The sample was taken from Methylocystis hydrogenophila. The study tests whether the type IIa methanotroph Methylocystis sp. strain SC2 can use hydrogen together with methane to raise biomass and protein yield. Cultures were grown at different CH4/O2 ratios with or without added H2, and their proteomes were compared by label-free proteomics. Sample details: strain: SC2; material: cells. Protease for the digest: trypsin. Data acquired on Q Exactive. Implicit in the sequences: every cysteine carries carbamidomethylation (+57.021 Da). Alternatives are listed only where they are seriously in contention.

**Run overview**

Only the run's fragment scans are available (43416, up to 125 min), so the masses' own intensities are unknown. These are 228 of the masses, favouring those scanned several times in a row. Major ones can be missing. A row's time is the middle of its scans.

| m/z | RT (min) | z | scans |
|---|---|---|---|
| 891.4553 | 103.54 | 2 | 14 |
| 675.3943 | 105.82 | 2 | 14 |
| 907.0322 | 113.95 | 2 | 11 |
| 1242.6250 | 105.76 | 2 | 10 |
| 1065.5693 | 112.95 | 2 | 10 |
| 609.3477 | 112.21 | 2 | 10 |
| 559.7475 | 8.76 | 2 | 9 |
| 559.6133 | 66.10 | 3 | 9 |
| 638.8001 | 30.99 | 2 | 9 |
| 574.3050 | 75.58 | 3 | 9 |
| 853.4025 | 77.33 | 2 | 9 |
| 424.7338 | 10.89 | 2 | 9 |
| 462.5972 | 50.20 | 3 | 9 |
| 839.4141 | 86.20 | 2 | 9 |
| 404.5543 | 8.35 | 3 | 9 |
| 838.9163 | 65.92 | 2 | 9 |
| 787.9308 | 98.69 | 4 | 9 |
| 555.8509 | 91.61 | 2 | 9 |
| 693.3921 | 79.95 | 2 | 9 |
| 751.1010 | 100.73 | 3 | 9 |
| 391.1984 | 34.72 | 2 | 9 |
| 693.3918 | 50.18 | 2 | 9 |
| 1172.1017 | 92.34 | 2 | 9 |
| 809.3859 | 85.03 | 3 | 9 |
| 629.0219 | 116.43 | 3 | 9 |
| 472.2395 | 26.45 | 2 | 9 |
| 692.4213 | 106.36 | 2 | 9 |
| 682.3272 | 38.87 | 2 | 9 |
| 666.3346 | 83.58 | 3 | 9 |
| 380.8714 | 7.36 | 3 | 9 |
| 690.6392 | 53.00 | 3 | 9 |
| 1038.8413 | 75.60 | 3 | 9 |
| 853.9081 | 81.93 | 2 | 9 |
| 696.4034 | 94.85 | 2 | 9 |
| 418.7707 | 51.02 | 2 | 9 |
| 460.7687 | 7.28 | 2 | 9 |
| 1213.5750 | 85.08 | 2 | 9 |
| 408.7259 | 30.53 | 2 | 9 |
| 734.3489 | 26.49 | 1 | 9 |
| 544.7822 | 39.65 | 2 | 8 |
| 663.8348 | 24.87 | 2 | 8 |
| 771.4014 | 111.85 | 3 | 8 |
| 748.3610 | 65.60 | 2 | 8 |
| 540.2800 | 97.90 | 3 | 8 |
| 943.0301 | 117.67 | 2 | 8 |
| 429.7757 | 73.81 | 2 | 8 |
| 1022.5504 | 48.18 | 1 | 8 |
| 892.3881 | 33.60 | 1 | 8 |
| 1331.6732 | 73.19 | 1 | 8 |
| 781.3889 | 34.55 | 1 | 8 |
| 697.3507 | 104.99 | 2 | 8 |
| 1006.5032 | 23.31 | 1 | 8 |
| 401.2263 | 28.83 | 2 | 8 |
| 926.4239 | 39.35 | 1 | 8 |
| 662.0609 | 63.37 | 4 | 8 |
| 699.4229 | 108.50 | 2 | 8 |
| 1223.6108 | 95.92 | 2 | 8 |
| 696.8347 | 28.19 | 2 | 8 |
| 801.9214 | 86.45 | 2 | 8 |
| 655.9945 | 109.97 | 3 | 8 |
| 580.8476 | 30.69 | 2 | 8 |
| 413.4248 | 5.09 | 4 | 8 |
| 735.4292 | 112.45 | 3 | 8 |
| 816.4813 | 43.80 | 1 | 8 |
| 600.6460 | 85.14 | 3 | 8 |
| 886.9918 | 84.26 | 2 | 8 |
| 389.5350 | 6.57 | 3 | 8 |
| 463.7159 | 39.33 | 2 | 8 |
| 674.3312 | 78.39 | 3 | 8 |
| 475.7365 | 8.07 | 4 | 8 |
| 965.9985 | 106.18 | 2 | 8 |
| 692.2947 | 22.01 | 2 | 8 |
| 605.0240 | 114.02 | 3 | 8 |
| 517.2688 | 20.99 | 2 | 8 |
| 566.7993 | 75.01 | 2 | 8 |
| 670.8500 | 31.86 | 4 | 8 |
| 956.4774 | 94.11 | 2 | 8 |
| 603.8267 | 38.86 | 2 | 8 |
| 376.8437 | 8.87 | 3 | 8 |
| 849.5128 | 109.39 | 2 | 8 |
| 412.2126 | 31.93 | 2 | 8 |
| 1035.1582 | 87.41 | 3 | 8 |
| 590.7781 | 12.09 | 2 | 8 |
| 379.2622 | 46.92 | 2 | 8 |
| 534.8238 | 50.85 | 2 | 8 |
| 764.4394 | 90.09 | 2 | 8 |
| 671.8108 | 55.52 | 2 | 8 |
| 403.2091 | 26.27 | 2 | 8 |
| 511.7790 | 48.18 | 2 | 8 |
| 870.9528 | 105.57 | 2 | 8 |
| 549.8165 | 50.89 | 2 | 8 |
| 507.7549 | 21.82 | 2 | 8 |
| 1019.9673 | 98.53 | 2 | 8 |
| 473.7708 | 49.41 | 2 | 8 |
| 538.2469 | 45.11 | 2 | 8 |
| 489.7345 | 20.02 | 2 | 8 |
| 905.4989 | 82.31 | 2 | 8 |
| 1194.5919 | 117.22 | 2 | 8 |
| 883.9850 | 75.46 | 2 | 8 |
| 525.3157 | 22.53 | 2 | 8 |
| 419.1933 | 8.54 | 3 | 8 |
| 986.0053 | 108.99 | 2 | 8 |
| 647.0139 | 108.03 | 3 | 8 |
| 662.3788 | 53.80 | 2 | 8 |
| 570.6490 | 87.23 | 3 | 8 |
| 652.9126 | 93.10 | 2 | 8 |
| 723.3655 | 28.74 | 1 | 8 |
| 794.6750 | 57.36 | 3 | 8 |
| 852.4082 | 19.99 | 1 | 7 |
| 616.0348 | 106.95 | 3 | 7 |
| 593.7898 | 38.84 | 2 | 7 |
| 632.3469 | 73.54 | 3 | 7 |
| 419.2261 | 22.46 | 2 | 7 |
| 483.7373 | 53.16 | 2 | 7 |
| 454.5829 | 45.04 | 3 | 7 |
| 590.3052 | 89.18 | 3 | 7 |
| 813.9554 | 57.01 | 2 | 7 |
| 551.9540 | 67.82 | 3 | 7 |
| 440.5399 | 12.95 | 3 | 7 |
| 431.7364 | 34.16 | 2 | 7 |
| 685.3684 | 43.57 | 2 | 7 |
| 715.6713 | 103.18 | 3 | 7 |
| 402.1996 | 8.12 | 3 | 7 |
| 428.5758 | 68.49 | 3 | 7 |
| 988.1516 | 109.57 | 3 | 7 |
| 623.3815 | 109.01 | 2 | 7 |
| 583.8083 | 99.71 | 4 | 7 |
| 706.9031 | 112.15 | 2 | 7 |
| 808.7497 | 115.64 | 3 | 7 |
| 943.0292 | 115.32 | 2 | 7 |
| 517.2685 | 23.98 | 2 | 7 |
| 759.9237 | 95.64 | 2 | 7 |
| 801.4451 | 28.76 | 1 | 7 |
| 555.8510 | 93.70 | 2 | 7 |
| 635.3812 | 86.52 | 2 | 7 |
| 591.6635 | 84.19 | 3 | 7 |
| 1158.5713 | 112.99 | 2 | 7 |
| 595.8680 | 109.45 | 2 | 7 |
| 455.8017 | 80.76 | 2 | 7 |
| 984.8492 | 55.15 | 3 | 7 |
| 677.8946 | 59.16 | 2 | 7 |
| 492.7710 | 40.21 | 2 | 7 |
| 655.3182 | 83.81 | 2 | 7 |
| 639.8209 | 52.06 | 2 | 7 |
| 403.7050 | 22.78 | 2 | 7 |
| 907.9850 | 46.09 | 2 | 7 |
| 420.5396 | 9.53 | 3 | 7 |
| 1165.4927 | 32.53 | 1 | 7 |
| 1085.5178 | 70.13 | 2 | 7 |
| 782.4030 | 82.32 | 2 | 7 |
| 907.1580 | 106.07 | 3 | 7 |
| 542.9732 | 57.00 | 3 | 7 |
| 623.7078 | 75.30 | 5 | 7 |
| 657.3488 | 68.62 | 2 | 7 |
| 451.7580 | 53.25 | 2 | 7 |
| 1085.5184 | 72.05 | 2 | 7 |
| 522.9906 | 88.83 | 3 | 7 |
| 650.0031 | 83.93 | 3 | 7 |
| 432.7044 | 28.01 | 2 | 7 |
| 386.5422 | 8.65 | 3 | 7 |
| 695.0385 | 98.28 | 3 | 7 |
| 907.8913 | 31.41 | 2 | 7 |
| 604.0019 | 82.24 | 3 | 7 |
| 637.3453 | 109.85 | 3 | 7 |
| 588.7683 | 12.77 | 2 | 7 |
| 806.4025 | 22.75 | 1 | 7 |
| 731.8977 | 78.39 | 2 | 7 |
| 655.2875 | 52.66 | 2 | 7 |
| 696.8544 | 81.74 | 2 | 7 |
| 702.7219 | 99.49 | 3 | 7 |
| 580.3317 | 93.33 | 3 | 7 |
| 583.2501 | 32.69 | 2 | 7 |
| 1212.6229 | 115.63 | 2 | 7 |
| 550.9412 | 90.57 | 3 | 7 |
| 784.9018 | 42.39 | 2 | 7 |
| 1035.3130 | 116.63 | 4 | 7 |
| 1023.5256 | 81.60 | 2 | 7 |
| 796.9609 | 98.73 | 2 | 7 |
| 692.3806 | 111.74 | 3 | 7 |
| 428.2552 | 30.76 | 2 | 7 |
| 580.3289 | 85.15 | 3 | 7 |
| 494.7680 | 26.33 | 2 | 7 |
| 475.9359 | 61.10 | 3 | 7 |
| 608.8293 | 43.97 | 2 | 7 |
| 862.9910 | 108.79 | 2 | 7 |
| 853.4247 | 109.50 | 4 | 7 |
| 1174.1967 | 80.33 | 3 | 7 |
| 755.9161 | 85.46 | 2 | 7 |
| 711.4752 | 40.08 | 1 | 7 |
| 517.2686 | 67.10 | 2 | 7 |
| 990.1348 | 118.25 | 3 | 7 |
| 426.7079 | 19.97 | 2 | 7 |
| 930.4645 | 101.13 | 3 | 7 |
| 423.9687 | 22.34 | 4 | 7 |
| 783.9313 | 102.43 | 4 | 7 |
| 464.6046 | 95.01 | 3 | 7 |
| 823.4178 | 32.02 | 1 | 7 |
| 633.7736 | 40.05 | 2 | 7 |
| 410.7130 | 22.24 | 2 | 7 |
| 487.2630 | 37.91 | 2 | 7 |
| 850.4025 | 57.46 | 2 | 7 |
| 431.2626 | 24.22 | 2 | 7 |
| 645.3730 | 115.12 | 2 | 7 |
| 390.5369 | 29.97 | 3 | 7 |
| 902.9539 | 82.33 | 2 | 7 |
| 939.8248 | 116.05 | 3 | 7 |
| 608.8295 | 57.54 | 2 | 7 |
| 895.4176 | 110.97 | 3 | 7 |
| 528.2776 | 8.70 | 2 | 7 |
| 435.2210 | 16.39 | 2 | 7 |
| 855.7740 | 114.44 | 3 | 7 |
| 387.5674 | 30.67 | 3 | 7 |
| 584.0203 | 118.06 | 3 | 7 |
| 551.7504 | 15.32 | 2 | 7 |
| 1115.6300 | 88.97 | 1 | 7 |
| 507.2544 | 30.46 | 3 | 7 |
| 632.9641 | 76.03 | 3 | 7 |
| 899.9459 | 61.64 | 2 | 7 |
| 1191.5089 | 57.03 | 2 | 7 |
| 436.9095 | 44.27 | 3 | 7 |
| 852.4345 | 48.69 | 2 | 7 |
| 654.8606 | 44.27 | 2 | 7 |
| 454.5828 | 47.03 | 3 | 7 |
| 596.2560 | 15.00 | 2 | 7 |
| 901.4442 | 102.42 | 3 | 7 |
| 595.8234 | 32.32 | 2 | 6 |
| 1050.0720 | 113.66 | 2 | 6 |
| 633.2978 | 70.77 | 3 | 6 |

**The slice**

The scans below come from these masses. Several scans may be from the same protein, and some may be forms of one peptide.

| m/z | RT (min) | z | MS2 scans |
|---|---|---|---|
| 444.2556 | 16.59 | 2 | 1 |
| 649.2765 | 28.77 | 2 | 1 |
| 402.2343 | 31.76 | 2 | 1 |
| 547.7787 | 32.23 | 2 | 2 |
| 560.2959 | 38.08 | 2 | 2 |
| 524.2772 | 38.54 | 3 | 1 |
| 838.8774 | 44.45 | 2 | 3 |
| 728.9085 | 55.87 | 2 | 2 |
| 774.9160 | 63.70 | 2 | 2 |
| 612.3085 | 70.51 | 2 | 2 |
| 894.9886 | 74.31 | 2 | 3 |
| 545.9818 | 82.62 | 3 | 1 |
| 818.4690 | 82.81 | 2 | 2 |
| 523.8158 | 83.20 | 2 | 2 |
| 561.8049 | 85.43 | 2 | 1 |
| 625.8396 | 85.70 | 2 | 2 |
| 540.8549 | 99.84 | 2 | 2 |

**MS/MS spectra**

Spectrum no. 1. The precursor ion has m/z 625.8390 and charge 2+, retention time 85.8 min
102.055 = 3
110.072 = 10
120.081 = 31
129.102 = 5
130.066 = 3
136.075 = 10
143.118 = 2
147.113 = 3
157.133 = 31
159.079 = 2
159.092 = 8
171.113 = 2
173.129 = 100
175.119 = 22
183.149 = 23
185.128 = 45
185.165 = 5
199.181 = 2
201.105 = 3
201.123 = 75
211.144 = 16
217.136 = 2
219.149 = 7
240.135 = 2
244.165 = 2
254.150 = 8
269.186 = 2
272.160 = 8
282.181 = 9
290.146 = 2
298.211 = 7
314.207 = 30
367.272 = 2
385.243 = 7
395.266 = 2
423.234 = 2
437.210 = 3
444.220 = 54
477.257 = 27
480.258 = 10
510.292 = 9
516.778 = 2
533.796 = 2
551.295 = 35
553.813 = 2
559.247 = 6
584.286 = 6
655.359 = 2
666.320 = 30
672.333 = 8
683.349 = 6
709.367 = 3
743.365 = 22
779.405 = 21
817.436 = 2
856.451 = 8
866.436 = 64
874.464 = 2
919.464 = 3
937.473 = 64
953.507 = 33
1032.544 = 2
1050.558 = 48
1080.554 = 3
Fragment matches:
175.119,y1
423.234,y3
480.258,y4
551.295,y5
666.320,y6
779.405,y7
866.436,y8
937.473,y9
1050.558,y10
201.123,b2
314.207,b3
385.243,b4
919.464,y9-18
1032.544,y10-18
516.778,y10-18(2+)
173.129,a2
157.133,LA-28 internal
185.128,LA internal
254.150,LAS-18 internal
272.160,LAS internal
298.211,ILA internal
120.081,imm. F
Top candidate: SILASLDAGFTR [0.99]
From: Protein translocase subunit SecD (secD, A0ABX6EH91, Methylocystis rosea)

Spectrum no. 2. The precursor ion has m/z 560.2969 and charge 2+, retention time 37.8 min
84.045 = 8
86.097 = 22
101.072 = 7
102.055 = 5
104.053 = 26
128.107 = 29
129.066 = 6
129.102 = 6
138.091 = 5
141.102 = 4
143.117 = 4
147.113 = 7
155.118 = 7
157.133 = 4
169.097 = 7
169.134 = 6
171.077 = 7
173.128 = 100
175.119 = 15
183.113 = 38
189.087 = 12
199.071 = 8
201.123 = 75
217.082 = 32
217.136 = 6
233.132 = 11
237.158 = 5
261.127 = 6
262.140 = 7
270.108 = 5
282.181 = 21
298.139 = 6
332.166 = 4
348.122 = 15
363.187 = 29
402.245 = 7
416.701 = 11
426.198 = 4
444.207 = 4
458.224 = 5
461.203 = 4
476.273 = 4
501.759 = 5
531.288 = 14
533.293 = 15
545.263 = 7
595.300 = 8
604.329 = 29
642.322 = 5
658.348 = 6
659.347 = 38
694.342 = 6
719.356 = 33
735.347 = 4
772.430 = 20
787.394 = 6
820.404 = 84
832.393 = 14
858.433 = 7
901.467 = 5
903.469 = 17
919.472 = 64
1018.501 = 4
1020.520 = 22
Fragment matches:
147.113,y1
262.140,y2
363.187,y3
476.273,y4
533.293,y5
604.329,y6
719.356,y7
820.404,y8
919.472,y9
1020.520,y10
201.123,b2
129.102,y1-18
901.467,y9-18
501.759,y10-18(2+)
183.113,b2-18
282.181,b3-18
173.128,a2
101.072,AG-28 internal
129.066,AG internal
189.087,TD-28 internal
199.071,TD-18 internal
217.082,TD internal
86.097,imm. L/I
Top candidate: VTVTDAGITDK [0.99]
From: Protein translocase subunit SecD (secD, A0ABX6EH91, Methylocystis rosea)

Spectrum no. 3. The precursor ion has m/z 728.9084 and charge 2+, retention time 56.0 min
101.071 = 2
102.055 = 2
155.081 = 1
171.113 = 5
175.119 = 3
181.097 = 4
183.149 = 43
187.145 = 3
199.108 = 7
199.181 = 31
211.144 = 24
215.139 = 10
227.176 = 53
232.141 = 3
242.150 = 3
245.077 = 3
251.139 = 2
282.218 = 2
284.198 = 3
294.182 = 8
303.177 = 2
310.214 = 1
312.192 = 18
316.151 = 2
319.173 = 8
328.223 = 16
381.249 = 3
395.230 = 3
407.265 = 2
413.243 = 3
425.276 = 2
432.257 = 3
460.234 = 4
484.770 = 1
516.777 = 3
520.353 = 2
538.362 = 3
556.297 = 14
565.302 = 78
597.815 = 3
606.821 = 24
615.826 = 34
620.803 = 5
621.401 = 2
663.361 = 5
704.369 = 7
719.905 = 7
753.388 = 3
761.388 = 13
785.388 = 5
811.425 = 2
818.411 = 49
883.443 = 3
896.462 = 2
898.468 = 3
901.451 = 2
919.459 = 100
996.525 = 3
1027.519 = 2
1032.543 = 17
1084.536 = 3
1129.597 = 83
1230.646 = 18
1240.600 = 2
Fragment matches:
175.119,y1
232.141,y2
319.173,y3
432.257,y4
704.369,y7
761.388,y8
818.411,y9
919.459,y10
460.234,y10(2+)
1032.543,y11
516.777,y11(2+)
1129.597,y12
565.302,y12(2+)
1230.646,y13
615.826,y13(2+)
227.176,b2
328.223,b3
425.276,b4
538.362,b5
901.451,y10-18
556.297,y12-18(2+)
606.821,y13-18(2+)
663.361,y14-18(2+)
310.214,b3-18
407.265,b4-18
520.353,b5-18
621.401,b6-18
199.181,a2
719.905,parent-18(2+)
171.113,TP-28 internal
181.097,TP-18 internal
183.149,PI-28 internal
187.145,LT-28 internal
199.108,TP internal
211.144,PI internal
215.139,LT internal
294.182,LTP-18 internal
312.192,LTP internal
413.243,TPIT internal
101.071,imm. Q
Top candidate: ILTPITGGSGQISGR [0.99]
From: Protein translocase subunit SecD (secD, A0ABX6EH91, Methylocystis rosea)
Likely also present: IAGMGEIGVNPDQR, charge 2, m/z 728.86; its peaks: b3 242.150, y2 303.177, y7 785.388, y9 1027.519, y10 1084.536

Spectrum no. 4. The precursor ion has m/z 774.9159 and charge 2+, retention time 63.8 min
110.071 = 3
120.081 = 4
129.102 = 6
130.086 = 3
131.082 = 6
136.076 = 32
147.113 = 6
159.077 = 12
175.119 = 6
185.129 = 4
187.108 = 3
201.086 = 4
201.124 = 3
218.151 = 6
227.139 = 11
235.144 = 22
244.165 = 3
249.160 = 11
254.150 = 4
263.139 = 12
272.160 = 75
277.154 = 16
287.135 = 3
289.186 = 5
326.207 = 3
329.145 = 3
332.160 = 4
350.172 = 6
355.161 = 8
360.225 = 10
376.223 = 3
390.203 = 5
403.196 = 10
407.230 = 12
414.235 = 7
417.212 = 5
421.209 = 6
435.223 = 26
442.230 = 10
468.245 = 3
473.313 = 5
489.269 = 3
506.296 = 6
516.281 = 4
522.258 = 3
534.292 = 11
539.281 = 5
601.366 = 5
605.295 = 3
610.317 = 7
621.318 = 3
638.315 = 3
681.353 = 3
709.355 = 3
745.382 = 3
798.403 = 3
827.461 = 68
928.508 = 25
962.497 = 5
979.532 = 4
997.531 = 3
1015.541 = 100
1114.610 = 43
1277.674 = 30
Fragment matches:
147.113,y1
218.151,y2
289.186,y3
360.225,y4
473.313,y5
601.366,y6
827.461,y8
414.235,y8(2+)
928.508,y9
1015.541,y10
1114.610,y11
1277.674,y12
159.077,b2
272.160,b3
435.223,b4
534.292,b5
621.318,b6
129.102,y1-18
130.086,y1-17
201.124,y2-17
997.531,y10-18
254.150,b3-18
417.212,b4-18
516.281,b5-18
131.082,a2
244.165,a3
407.230,a4
506.296,a5
185.129,AL internal
187.108,VS internal
235.144,YV-28 internal
249.160,LY-28 internal
263.139,YV internal
277.154,LY internal
332.160,YVS-18 internal
350.172,YVS internal
355.161,PEQ internal
376.223,LYV internal
442.230,EQLA internal
468.245,PEQL internal
539.281,PEQLA internal
610.317,PEQLAA internal
136.076,imm. Y
Top candidate: SALYVSTPEQLAAAK [0.99]
From: Peptide methionine sulfoxide reductase MsrA (msrA, A0ABX6EIH1, Methylocystis rosea)

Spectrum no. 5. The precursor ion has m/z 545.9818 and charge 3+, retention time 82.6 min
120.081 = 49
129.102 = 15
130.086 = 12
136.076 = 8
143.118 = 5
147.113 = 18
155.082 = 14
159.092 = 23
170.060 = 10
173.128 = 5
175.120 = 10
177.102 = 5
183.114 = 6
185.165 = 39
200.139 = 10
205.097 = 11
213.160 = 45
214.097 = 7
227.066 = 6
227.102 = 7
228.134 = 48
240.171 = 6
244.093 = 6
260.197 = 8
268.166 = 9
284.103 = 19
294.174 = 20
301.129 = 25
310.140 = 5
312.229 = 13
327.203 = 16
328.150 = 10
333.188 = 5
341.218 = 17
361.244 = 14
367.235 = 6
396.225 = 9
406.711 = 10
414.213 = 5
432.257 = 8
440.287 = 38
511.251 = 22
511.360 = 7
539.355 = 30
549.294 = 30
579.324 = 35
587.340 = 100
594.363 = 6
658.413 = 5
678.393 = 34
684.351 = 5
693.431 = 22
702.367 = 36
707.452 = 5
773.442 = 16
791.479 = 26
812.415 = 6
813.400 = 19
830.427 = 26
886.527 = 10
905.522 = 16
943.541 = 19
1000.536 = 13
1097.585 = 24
Fragment matches:
147.113,y1
260.197,y2
361.244,y3
587.340,y5
294.174,y5(2+)
702.367,y6
830.427,y7
1000.536,y9
1097.585,y10
549.294,y10(2+)
213.160,b2
312.229,b3
440.287,b4
539.355,b5
693.431,b7
129.102,y1-18
130.086,y1-17
684.351,y6-18
812.415,y7-18
813.400,y7-17
406.711,y7-18(2+)
185.165,a2
511.360,a5
155.082,PG internal
200.139,VQ-28 internal
227.102,PE internal
228.134,VQ internal
244.093,QD internal
268.166,PGL internal
310.140,PET-18 internal
327.203,VQV internal
328.150,PET internal
341.218,LVQ internal
367.235,VPGL internal
396.225,PGLQ internal
511.251,PGLQD internal
Top candidate: VLVQVPGLQDPETLK [0.99]
From: Protein translocase subunit SecD (secD, A0ABX6EH91, Methylocystis rosea)
Likely also present: WNIVFVSAR, charge 2, m/z 546.30; its peaks: y1 175.120, b2 301.129, y3 333.188, b3 414.213, y4 432.257, y5 579.324, y6 678.393, y7 791.479, y8 905.522

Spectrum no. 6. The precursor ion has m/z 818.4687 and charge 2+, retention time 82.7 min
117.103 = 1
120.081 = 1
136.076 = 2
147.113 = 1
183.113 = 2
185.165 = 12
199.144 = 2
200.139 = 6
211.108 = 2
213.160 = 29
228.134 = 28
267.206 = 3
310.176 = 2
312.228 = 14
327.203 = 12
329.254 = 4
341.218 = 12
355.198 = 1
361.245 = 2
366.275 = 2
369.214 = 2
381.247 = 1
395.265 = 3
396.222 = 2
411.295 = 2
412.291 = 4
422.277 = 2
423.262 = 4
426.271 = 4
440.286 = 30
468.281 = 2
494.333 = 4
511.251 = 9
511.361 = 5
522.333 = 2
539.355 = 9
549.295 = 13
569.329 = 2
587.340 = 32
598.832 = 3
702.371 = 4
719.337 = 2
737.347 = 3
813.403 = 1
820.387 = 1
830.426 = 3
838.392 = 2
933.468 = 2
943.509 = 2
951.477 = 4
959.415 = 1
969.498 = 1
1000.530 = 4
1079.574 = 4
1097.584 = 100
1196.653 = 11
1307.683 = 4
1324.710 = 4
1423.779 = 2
The same neutral mass as scan 5, at another charge and at about the same time. Shared peaks include scan 5's y1, y3, y5, y6, y7, y9, y10 and y10(2+).
Fragment matches:
147.113,y1
361.245,y3
587.340,y5
702.371,y6
830.426,y7
943.509,y8
1000.530,y9
1097.584,y10
549.295,y10(2+)
1196.653,y11
598.832,y11(2+)
1324.710,y12
1423.779,y13
213.160,b2
312.228,b3
440.286,b4
539.355,b5
569.329,y5-18
813.403,y7-17
1079.574,y10-18
1307.683,y12-17
422.277,b4-18
423.262,b4-17
522.333,b5-17
185.165,a2
412.291,a4
511.361,a5
200.139,VQ-28 internal
228.134,VQ internal
327.203,VQV internal
341.218,LVQ internal
396.222,PGLQ internal
511.251,PGLQD internal
Top candidate: VLVQVPGLQDPETLK [0.99]
From: Protein translocase subunit SecD (secD, A0ABX6EH91, Methylocystis rosea)

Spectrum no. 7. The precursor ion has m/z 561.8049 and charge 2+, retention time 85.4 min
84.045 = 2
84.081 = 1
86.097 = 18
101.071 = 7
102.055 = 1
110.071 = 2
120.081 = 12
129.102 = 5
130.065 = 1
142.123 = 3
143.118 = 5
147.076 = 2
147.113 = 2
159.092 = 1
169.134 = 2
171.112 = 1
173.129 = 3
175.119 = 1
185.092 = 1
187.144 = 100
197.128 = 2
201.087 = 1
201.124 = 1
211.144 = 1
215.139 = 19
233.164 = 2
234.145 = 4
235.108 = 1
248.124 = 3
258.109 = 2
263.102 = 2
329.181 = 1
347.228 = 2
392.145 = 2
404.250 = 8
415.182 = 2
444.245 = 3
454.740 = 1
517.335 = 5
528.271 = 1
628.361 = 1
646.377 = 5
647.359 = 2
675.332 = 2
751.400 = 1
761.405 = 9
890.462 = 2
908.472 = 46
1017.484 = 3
Fragment matches:
147.113,y1
234.145,y2
347.228,y3
404.250,y4
517.335,y5
646.377,y6
761.405,y7
908.472,y8
454.740,y8(2+)
215.139,b2
129.102,y1-18
628.361,y6-18
890.462,y8-18
197.128,b2-18
187.144,a2
143.118,LG-28 internal
171.112,LG internal
173.129,LS-28 internal
201.124,LS internal
235.108,FD-28 internal
263.102,FD internal
392.145,FDE internal
415.182,DELG internal
84.045,imm. E-18
84.081,imm. K-17
86.097,imm. L/I
102.055,imm. E
120.081,imm. F
Top candidate: TIFDELGLSK [0.99]
From: a variant or close relative of Peptide methionine sulfoxide reductase MsrA (msrA, A0ABX6EIH1, Methylocystis rosea)

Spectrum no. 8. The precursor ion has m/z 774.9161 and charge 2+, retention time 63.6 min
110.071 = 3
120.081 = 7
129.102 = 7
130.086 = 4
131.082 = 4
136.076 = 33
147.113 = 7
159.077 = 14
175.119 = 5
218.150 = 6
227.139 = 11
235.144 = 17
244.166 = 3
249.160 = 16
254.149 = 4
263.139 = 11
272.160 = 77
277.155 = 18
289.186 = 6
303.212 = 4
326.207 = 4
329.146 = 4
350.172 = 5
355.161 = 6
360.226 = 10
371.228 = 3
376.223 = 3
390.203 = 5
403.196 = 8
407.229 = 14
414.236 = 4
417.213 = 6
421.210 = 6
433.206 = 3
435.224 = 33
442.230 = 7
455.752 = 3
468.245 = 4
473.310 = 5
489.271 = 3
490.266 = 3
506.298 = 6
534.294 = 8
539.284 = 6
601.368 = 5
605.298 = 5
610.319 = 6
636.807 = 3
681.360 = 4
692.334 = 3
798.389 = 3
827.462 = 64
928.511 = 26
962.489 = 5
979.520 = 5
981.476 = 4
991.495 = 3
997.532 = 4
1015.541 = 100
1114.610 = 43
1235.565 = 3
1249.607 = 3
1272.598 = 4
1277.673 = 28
The same precursor as scan 4 and at about the same time. Recurring here: scan 4's y5, y6, y8, y8(2+), y9, y10, y11 and y12.
Fragment matches:
147.113,y1
218.150,y2
289.186,y3
360.226,y4
473.310,y5
601.368,y6
827.462,y8
414.236,y8(2+)
928.511,y9
1015.541,y10
1114.610,y11
1277.673,y12
159.077,b2
272.160,b3
435.224,b4
534.294,b5
129.102,y1-18
130.086,y1-17
455.752,y9-18(2+)
997.532,y10-18
254.149,b3-18
417.213,b4-18
131.082,a2
244.166,a3
407.229,a4
506.298,a5
235.144,YV-28 internal
249.160,LY-28 internal
263.139,YV internal
277.155,LY internal
350.172,YVS internal
355.161,PEQ internal
376.223,LYV internal
442.230,EQLA internal
468.245,PEQL internal
539.284,PEQLA internal
610.319,PEQLAA internal
136.076,imm. Y
Top candidate: SALYVSTPEQLAAAK [0.99]
From: Peptide methionine sulfoxide reductase MsrA (msrA, A0ABX6EIH1, Methylocystis rosea)

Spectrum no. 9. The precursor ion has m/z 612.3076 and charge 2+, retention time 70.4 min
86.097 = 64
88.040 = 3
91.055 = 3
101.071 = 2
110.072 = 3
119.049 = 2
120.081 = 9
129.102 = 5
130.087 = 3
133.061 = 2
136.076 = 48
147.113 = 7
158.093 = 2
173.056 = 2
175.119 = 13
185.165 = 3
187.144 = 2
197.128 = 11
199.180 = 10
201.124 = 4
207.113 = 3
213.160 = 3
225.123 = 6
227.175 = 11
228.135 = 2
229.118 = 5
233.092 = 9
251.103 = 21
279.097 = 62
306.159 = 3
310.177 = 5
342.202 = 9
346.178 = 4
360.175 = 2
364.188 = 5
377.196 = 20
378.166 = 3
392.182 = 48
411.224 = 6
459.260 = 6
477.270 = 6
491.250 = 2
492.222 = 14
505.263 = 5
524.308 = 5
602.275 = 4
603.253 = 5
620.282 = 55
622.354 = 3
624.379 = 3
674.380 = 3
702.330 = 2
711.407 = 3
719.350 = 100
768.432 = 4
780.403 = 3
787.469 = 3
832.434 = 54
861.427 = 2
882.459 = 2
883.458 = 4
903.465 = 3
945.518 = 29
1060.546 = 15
Fragment matches:
175.119,y1
306.159,y2
377.196,y3
492.222,y4
620.282,y5
719.350,y6
360.175,y6(2+)
832.434,y7
945.518,y8
1060.546,y9
279.097,b2
392.182,b3
505.263,b4
158.093,y1-17
602.275,y5-18
603.253,y5-17
702.330,y6-17
251.103,a2
364.188,a3
477.270,a4
185.165,LV-28 internal
199.180,LL-28 internal
201.124,DL-28 internal
213.160,LV internal
227.175,LL internal
228.135,VQ internal
229.118,DL internal
342.202,DLL internal
86.097,imm. L/I
88.040,imm. D
101.071,imm. Q
136.076,imm. Y
Top candidate: YDLLVQDAMR [0.99]
From: Stringent starvation protein B (F7D13_11880, A0ABX6EMJ4, Methylocystis rosea)

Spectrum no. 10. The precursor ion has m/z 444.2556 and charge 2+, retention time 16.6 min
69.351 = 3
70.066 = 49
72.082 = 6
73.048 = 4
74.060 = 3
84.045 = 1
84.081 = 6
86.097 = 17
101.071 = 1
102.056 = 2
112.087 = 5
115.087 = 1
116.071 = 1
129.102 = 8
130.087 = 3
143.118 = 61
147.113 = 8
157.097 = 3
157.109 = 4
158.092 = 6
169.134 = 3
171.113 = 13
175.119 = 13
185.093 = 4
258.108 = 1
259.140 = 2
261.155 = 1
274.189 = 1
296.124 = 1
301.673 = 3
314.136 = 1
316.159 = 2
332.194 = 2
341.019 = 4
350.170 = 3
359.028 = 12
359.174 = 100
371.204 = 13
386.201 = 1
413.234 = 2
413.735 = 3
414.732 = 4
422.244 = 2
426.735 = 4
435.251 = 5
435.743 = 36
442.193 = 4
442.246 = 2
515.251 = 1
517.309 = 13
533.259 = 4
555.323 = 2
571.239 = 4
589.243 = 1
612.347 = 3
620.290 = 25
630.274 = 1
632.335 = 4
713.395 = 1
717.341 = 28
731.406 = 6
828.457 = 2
Fragment matches:
175.119,y1
517.309,y5
632.335,y6
731.406,y7
371.204,b3
442.246,b4
555.323,b5
612.347,b6
713.395,b7
157.109,y1-18
158.092,y1-17
259.140,y2-17
316.159,y3-17
435.251,parent-18(2+)
435.743,parent-17(2+)
72.082,imm. V
74.060,imm. T
86.097,imm. L/I
112.087,imm. R-17
Top candidate: RVDALGTR [0.99]
From: Protein translocase subunit SecD (secD, A0ABX6EH91, Methylocystis rosea)

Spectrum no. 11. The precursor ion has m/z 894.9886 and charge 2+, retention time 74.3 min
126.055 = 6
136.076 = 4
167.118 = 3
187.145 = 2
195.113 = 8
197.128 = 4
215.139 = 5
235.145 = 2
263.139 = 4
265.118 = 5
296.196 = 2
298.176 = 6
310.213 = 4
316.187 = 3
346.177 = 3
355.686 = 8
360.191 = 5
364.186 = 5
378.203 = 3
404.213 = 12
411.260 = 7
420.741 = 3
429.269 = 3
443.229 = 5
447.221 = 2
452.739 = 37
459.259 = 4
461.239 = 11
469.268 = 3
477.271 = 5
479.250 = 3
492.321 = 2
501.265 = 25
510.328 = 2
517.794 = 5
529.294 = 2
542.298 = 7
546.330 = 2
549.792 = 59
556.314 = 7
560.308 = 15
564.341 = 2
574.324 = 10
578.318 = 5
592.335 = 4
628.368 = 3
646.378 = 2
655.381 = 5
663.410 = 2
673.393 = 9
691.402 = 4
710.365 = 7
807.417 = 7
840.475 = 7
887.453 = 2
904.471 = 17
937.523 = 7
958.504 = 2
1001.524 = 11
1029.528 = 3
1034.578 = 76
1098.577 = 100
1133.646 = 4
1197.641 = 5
Fragment matches: nothing assigned
Top candidate: no confident match

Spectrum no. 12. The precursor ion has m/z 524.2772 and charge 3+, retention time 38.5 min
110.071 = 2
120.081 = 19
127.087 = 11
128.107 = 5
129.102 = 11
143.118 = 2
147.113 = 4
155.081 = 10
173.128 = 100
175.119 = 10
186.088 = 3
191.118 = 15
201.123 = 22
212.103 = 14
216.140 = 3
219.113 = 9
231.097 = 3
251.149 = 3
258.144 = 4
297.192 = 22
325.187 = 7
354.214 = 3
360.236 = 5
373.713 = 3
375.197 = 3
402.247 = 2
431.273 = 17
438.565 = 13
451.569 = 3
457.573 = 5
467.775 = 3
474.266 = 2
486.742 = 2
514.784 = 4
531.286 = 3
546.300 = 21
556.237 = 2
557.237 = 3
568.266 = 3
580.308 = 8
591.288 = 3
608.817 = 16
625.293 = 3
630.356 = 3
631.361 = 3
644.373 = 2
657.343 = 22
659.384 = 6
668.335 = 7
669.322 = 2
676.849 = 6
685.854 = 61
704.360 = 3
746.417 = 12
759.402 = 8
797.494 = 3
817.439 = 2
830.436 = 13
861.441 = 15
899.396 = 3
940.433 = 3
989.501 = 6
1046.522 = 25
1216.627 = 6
Fragment matches:
175.119,y1
360.236,y3
431.273,y4
216.140,y4(2+)
546.300,y5
659.384,y6
746.417,y7
373.713,y7(2+)
861.441,y8
989.501,y9
1046.522,y10
580.308,y11(2+)
1216.627,y12
608.817,y12(2+)
657.343,y13(2+)
438.565,y13(3+)
685.854,y14(2+)
457.573,y14(3+)
201.123,b2
258.144,b3
486.742,y9-17(2+)
676.849,y14-18(2+)
173.128,a2
127.087,GP-28 internal
155.081,GP internal
186.088,GQ internal
212.103,GPG internal
325.187,GPGL internal
Top candidate: TVGPGLGQDSIDAGKR [0.99]
From: Protein translocase subunit SecD (secD, A0ABX6EH91, Methylocystis rosea)

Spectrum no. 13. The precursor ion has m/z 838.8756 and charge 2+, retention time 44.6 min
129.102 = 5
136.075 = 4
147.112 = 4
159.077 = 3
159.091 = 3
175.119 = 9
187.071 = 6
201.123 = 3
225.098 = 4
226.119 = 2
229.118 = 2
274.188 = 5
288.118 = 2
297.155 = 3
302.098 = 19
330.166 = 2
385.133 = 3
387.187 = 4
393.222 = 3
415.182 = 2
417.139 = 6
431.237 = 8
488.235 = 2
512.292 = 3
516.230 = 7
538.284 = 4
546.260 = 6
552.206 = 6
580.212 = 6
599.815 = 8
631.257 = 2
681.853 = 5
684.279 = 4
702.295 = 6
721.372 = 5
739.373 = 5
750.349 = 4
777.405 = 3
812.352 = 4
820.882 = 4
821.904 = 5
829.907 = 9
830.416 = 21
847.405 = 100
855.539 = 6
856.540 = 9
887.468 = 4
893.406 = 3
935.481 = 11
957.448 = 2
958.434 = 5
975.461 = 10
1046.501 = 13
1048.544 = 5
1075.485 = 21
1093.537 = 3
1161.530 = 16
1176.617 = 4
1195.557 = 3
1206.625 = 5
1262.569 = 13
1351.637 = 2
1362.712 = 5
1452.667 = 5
Fragment matches:
175.119,y1
431.237,y3
546.260,y4
750.349,y6
847.405,y7
975.461,y8
488.235,y8(2+)
1046.501,y9
1161.530,y10
1262.569,y11
187.071,b2
302.098,b3
415.182,b4
516.230,b5
631.257,b6
702.295,b7
957.448,y8-18
958.434,y8-17
684.279,b7-18
812.352,b8-18
159.077,a2
387.187,a4
201.123,DL-28 internal
226.119,QP internal
229.118,DL internal
288.118,TDA internal
297.155,AQP internal
330.166,DLT internal
Top candidate: GEDLTDAQPGFDQQR [0.99]
From: Protein translocase subunit SecD (secD, A0ABX6EH91, Methylocystis rosea)

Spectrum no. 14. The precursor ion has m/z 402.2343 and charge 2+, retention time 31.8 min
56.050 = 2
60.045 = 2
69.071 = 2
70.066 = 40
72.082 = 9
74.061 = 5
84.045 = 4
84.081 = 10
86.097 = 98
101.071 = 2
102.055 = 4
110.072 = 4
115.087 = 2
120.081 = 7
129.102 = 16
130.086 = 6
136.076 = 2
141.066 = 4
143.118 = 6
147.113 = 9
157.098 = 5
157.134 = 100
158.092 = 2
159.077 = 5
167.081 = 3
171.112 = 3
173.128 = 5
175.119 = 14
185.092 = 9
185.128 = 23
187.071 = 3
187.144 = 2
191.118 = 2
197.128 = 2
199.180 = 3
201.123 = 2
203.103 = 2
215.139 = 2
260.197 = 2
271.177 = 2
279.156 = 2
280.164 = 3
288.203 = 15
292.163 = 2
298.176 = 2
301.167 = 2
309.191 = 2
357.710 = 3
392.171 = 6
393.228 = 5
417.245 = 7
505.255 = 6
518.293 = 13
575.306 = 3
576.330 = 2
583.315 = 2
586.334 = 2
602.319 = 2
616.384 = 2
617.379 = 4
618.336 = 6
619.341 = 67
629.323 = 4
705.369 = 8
Fragment matches:
175.119,y1
288.203,y2
417.245,y3
518.293,y4
619.341,y5
185.128,b2
158.092,y1-17
271.177,y2-17
602.319,y5-17
301.167,y5-18(2+)
357.710,y6-18(2+)
157.134,a2
393.228,parent-18(2+)
185.092,TT-18 internal
187.144,IT-28 internal
197.128,IT-18 internal
203.103,TT internal
215.139,IT internal
74.061,imm. T
84.045,imm. E-18
86.097,imm. L/I
102.055,imm. E
Top candidate: AITTEIR [0.65]; AITTELR [0.35]
The sequence fits with Ile and with Leu.
From: Peptide methionine sulfoxide reductase MsrA (msrA, A0ABX6EIH1, Methylocystis rosea)

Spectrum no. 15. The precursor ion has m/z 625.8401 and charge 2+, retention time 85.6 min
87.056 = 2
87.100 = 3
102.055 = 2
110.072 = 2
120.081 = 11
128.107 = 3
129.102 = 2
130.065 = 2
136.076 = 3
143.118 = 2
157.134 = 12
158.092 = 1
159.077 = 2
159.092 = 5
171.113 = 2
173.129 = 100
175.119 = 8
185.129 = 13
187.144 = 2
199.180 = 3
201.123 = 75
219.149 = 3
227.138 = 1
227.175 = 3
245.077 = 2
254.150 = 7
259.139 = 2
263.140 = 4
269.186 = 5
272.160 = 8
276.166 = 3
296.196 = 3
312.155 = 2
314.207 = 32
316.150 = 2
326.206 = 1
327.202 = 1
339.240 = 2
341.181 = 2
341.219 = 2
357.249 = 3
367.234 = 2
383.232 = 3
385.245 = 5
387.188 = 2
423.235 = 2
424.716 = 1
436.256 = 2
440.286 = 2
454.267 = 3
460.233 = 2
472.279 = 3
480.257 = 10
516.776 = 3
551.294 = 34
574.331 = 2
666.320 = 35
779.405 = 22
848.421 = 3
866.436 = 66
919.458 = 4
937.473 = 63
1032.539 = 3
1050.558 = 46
Same precursor as scan 1 and at about the same time. The peaks in common include that scan's y3, y4, y5, y6, y7, y8, y9 and y10.
Fragment matches:
175.119,y1
276.166,y2
423.235,y3
480.257,y4
551.294,y5
666.320,y6
779.405,y7
866.436,y8
937.473,y9
1050.558,y10
201.123,b2
314.207,b3
385.245,b4
472.279,b5
158.092,y1-17
259.139,y2-17
848.421,y8-18
424.716,y8-18(2+)
919.458,y9-18
460.233,y9-18(2+)
1032.539,y10-18
516.776,y10-18(2+)
296.196,b3-18
367.234,b4-18
454.267,b5-18
173.129,a2
357.249,a4
157.134,LA-28 internal
159.077,AS internal
185.129,LA internal
199.180,IL-28 internal
227.175,IL internal
254.150,LAS-18 internal
272.160,LAS internal
316.150,SLD internal
387.188,ASLD internal
120.081,imm. F
Top candidate: SILASLDAGFTR [0.99]
From: Protein translocase subunit SecD (secD, A0ABX6EH91, Methylocystis rosea)

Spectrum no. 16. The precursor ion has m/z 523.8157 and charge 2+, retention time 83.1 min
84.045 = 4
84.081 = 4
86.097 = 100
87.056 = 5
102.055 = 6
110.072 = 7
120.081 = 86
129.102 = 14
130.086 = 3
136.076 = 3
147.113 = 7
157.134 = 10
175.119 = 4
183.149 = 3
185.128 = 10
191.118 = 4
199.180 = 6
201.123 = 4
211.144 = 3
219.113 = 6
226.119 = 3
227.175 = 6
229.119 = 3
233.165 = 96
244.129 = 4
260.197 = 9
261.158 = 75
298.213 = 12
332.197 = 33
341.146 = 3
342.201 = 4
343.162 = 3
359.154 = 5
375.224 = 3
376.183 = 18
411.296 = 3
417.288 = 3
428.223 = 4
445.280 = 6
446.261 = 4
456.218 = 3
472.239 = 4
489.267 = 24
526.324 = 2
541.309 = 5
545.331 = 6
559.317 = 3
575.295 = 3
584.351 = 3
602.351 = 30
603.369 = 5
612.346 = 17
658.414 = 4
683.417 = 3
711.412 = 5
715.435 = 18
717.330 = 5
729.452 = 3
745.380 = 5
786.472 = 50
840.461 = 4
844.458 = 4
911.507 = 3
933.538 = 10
Fragment matches:
147.113,y1
376.183,y3
489.267,y4
602.351,y5
715.435,y6
933.538,y8
261.158,b2
332.197,b3
445.280,b4
786.472,b7
129.102,y1-18
130.086,y1-17
244.129,y2-17
359.154,y3-17
472.239,y4-17
233.165,a2
417.288,a4
157.134,AI-28 internal
185.128,AI internal
191.118,FA-28 internal
199.180,II-28 internal
201.123,LD-28 internal
219.113,FA internal
227.175,II internal
229.119,LD internal
298.213,AII internal
342.201,ILD internal
343.162,LDN internal
411.296,AIIL internal
84.081,imm. K-17
86.097,imm. L/I
87.056,imm. N
120.081,imm. F
Top candidate: LFAIILDNK [0.99]
From: Protein translocase subunit SecD (secD, A0ABX6EH91, Methylocystis rosea)

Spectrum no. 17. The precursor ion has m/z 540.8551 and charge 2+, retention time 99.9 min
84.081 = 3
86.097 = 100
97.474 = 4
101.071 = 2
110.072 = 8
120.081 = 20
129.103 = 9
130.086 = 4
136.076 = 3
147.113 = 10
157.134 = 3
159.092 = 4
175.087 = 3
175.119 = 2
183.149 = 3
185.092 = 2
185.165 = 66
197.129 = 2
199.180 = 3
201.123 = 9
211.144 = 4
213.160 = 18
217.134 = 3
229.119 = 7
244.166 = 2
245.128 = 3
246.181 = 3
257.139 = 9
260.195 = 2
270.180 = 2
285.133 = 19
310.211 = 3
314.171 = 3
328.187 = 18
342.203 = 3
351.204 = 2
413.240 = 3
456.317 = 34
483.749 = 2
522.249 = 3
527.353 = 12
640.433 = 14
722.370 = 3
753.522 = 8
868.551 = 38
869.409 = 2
Fragment matches:
147.113,y1
246.181,y2
456.317,y4
527.353,y5
640.433,y6
753.522,y7
868.551,y8
213.160,b2
328.187,b3
129.103,y1-18
130.086,y1-17
185.165,a2
183.149,PL-28 internal
201.123,ID-28 internal
211.144,PL internal
229.119,ID internal
310.211,PLV internal
342.203,IDL internal
413.240,DLLA internal
84.081,imm. K-17
86.097,imm. L/I
Top candidate: VIDLLAPLVK [0.99]
From: AAA+ ATPase domain-containing protein (LMG27198_41390, A0A9W6GY52, Methylocystis echinoides)

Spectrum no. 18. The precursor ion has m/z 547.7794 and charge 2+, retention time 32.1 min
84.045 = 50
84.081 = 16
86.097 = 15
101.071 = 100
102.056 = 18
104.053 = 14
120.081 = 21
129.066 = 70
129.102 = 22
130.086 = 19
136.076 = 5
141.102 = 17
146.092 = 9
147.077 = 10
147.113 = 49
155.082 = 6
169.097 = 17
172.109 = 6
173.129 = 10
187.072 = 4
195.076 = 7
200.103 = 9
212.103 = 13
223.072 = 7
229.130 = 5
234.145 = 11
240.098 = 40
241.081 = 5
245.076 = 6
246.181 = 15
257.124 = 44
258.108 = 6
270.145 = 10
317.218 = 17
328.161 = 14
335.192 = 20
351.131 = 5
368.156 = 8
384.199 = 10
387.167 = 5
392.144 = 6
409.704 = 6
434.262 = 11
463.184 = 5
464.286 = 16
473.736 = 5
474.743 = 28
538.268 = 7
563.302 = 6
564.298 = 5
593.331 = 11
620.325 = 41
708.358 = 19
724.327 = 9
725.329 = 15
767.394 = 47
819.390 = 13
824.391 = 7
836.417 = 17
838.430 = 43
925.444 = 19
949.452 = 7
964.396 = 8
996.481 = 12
Fragment matches:
147.113,y1
234.145,y2
335.192,y3
434.262,y4
563.302,y5
620.325,y6
767.394,y7
384.199,y7(2+)
838.430,y8
129.066,b2
257.124,b3
328.161,b4
129.102,y1-18
130.086,y1-17
474.743,y9-18(2+)
240.098,b3-17
101.071,a2
229.130,a3
172.109,AQ-28 internal
187.072,GE internal
200.103,AQ internal
84.045,imm. E-18
84.081,imm. K-17
102.056,imm. E
120.081,imm. F
Top candidate: GAQAFGEVTSK [0.99]
From: Protein translocase subunit SecD (secD, A0ABX6EH91, Methylocystis rosea)
Likely also present: EQQDEFAVK, charge 2, m/z 547.26; its peaks: y2 246.181, b2 258.108, y3 317.218, y4 464.286, y5 593.331, y6 708.358, y7 836.417

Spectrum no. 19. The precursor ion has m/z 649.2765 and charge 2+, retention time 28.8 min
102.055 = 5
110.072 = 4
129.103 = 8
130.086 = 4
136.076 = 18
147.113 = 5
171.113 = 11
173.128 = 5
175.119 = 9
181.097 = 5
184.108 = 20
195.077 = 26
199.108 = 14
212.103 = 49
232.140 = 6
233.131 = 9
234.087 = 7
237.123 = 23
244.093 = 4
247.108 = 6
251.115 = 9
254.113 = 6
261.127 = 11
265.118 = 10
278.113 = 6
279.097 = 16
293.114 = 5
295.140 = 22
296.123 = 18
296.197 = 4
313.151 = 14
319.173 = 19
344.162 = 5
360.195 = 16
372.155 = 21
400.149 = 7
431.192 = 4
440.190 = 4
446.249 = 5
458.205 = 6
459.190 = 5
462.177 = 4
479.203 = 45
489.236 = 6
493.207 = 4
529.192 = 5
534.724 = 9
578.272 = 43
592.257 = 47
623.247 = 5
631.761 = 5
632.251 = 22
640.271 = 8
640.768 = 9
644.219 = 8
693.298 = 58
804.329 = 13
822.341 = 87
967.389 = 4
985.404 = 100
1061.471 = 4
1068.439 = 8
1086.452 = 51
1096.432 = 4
Fragment matches:
175.119,y1
232.140,y2
319.173,y3
479.203,y4
578.272,y5
693.298,y6
822.341,y7
985.404,y8
493.207,y8(2+)
1086.452,y9
592.257,y10(2+)
212.103,b2
313.151,b3
462.177,y4-17
804.329,y7-18
967.389,y8-18
1068.439,y9-18
534.724,y9-18(2+)
195.077,b2-17
295.140,b3-18
296.123,b3-17
458.205,b4-18
459.190,b4-17
184.108,a2
640.271,parent-18(2+)
640.768,parent-17(2+)
171.113,PT-28 internal
181.097,PT-18 internal
199.108,PT internal
237.123,TY-28 internal
247.108,TY-18 internal
265.118,TY internal
293.114,YE internal
102.055,imm. E
136.076,imm. Y
Top candidate: NPTYEDVCSGR [0.99]
From: Peptide methionine sulfoxide reductase MsrA (msrA, A0ABX6EIH1, Methylocystis rosea)

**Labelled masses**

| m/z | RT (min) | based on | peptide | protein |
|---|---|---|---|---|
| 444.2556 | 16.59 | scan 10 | RVDALGTR | secD |
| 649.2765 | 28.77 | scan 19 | NPTYEDVCSGR | msrA |
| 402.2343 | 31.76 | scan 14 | AITTEIR (I or L uncertain) | msrA |
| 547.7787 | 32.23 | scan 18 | GAQAFGEVTSK | secD |
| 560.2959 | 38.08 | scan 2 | VTVTDAGITDK | secD |
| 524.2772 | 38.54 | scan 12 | TVGPGLGQDSIDAGKR | secD |
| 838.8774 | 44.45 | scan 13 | GEDLTDAQPGFDQQR | secD |
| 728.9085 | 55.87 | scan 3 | ILTPITGGSGQISGR | secD |
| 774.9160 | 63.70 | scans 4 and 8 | SALYVSTPEQLAAAK | msrA |
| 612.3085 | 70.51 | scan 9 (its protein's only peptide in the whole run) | YDLLVQDAMR | Stringent starvation protein B (A0ABX6EMJ4) (rests on one peptide) |
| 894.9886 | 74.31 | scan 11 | not assigned | - |
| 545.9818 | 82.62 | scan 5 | VLVQVPGLQDPETLK | secD |
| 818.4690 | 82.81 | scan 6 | VLVQVPGLQDPETLK | secD |
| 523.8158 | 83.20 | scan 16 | LFAIILDNK | secD |
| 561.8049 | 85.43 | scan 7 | TIFDELGLSK | a variant or close relative of msrA |
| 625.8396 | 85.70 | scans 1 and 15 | SILASLDAGFTR | secD |
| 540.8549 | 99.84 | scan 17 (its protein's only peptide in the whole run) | VIDLLAPLVK | AAA+ ATPase domain-containing protein (A0A9W6GY52) (rests on one peptide) |

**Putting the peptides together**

- Scans 1, 2, 3, 5, 6, 10, 12, 13, 15, 16 and 18: 9 peptides of Protein translocase subunit SecD (secD, A0ABX6EH91, Methylocystis rosea). These scans cover residues 151-161, 176-183, 195-209, 255-269, 283-293, 298-306, 313-327, 356-371 and 452-463 of its 530 residues.
- Scans 4, 7, 8, 14 and 19: 4 peptides of Peptide methionine sulfoxide reductase MsrA (msrA, A0ABX6EIH1, Methylocystis rosea) or of its close relatives.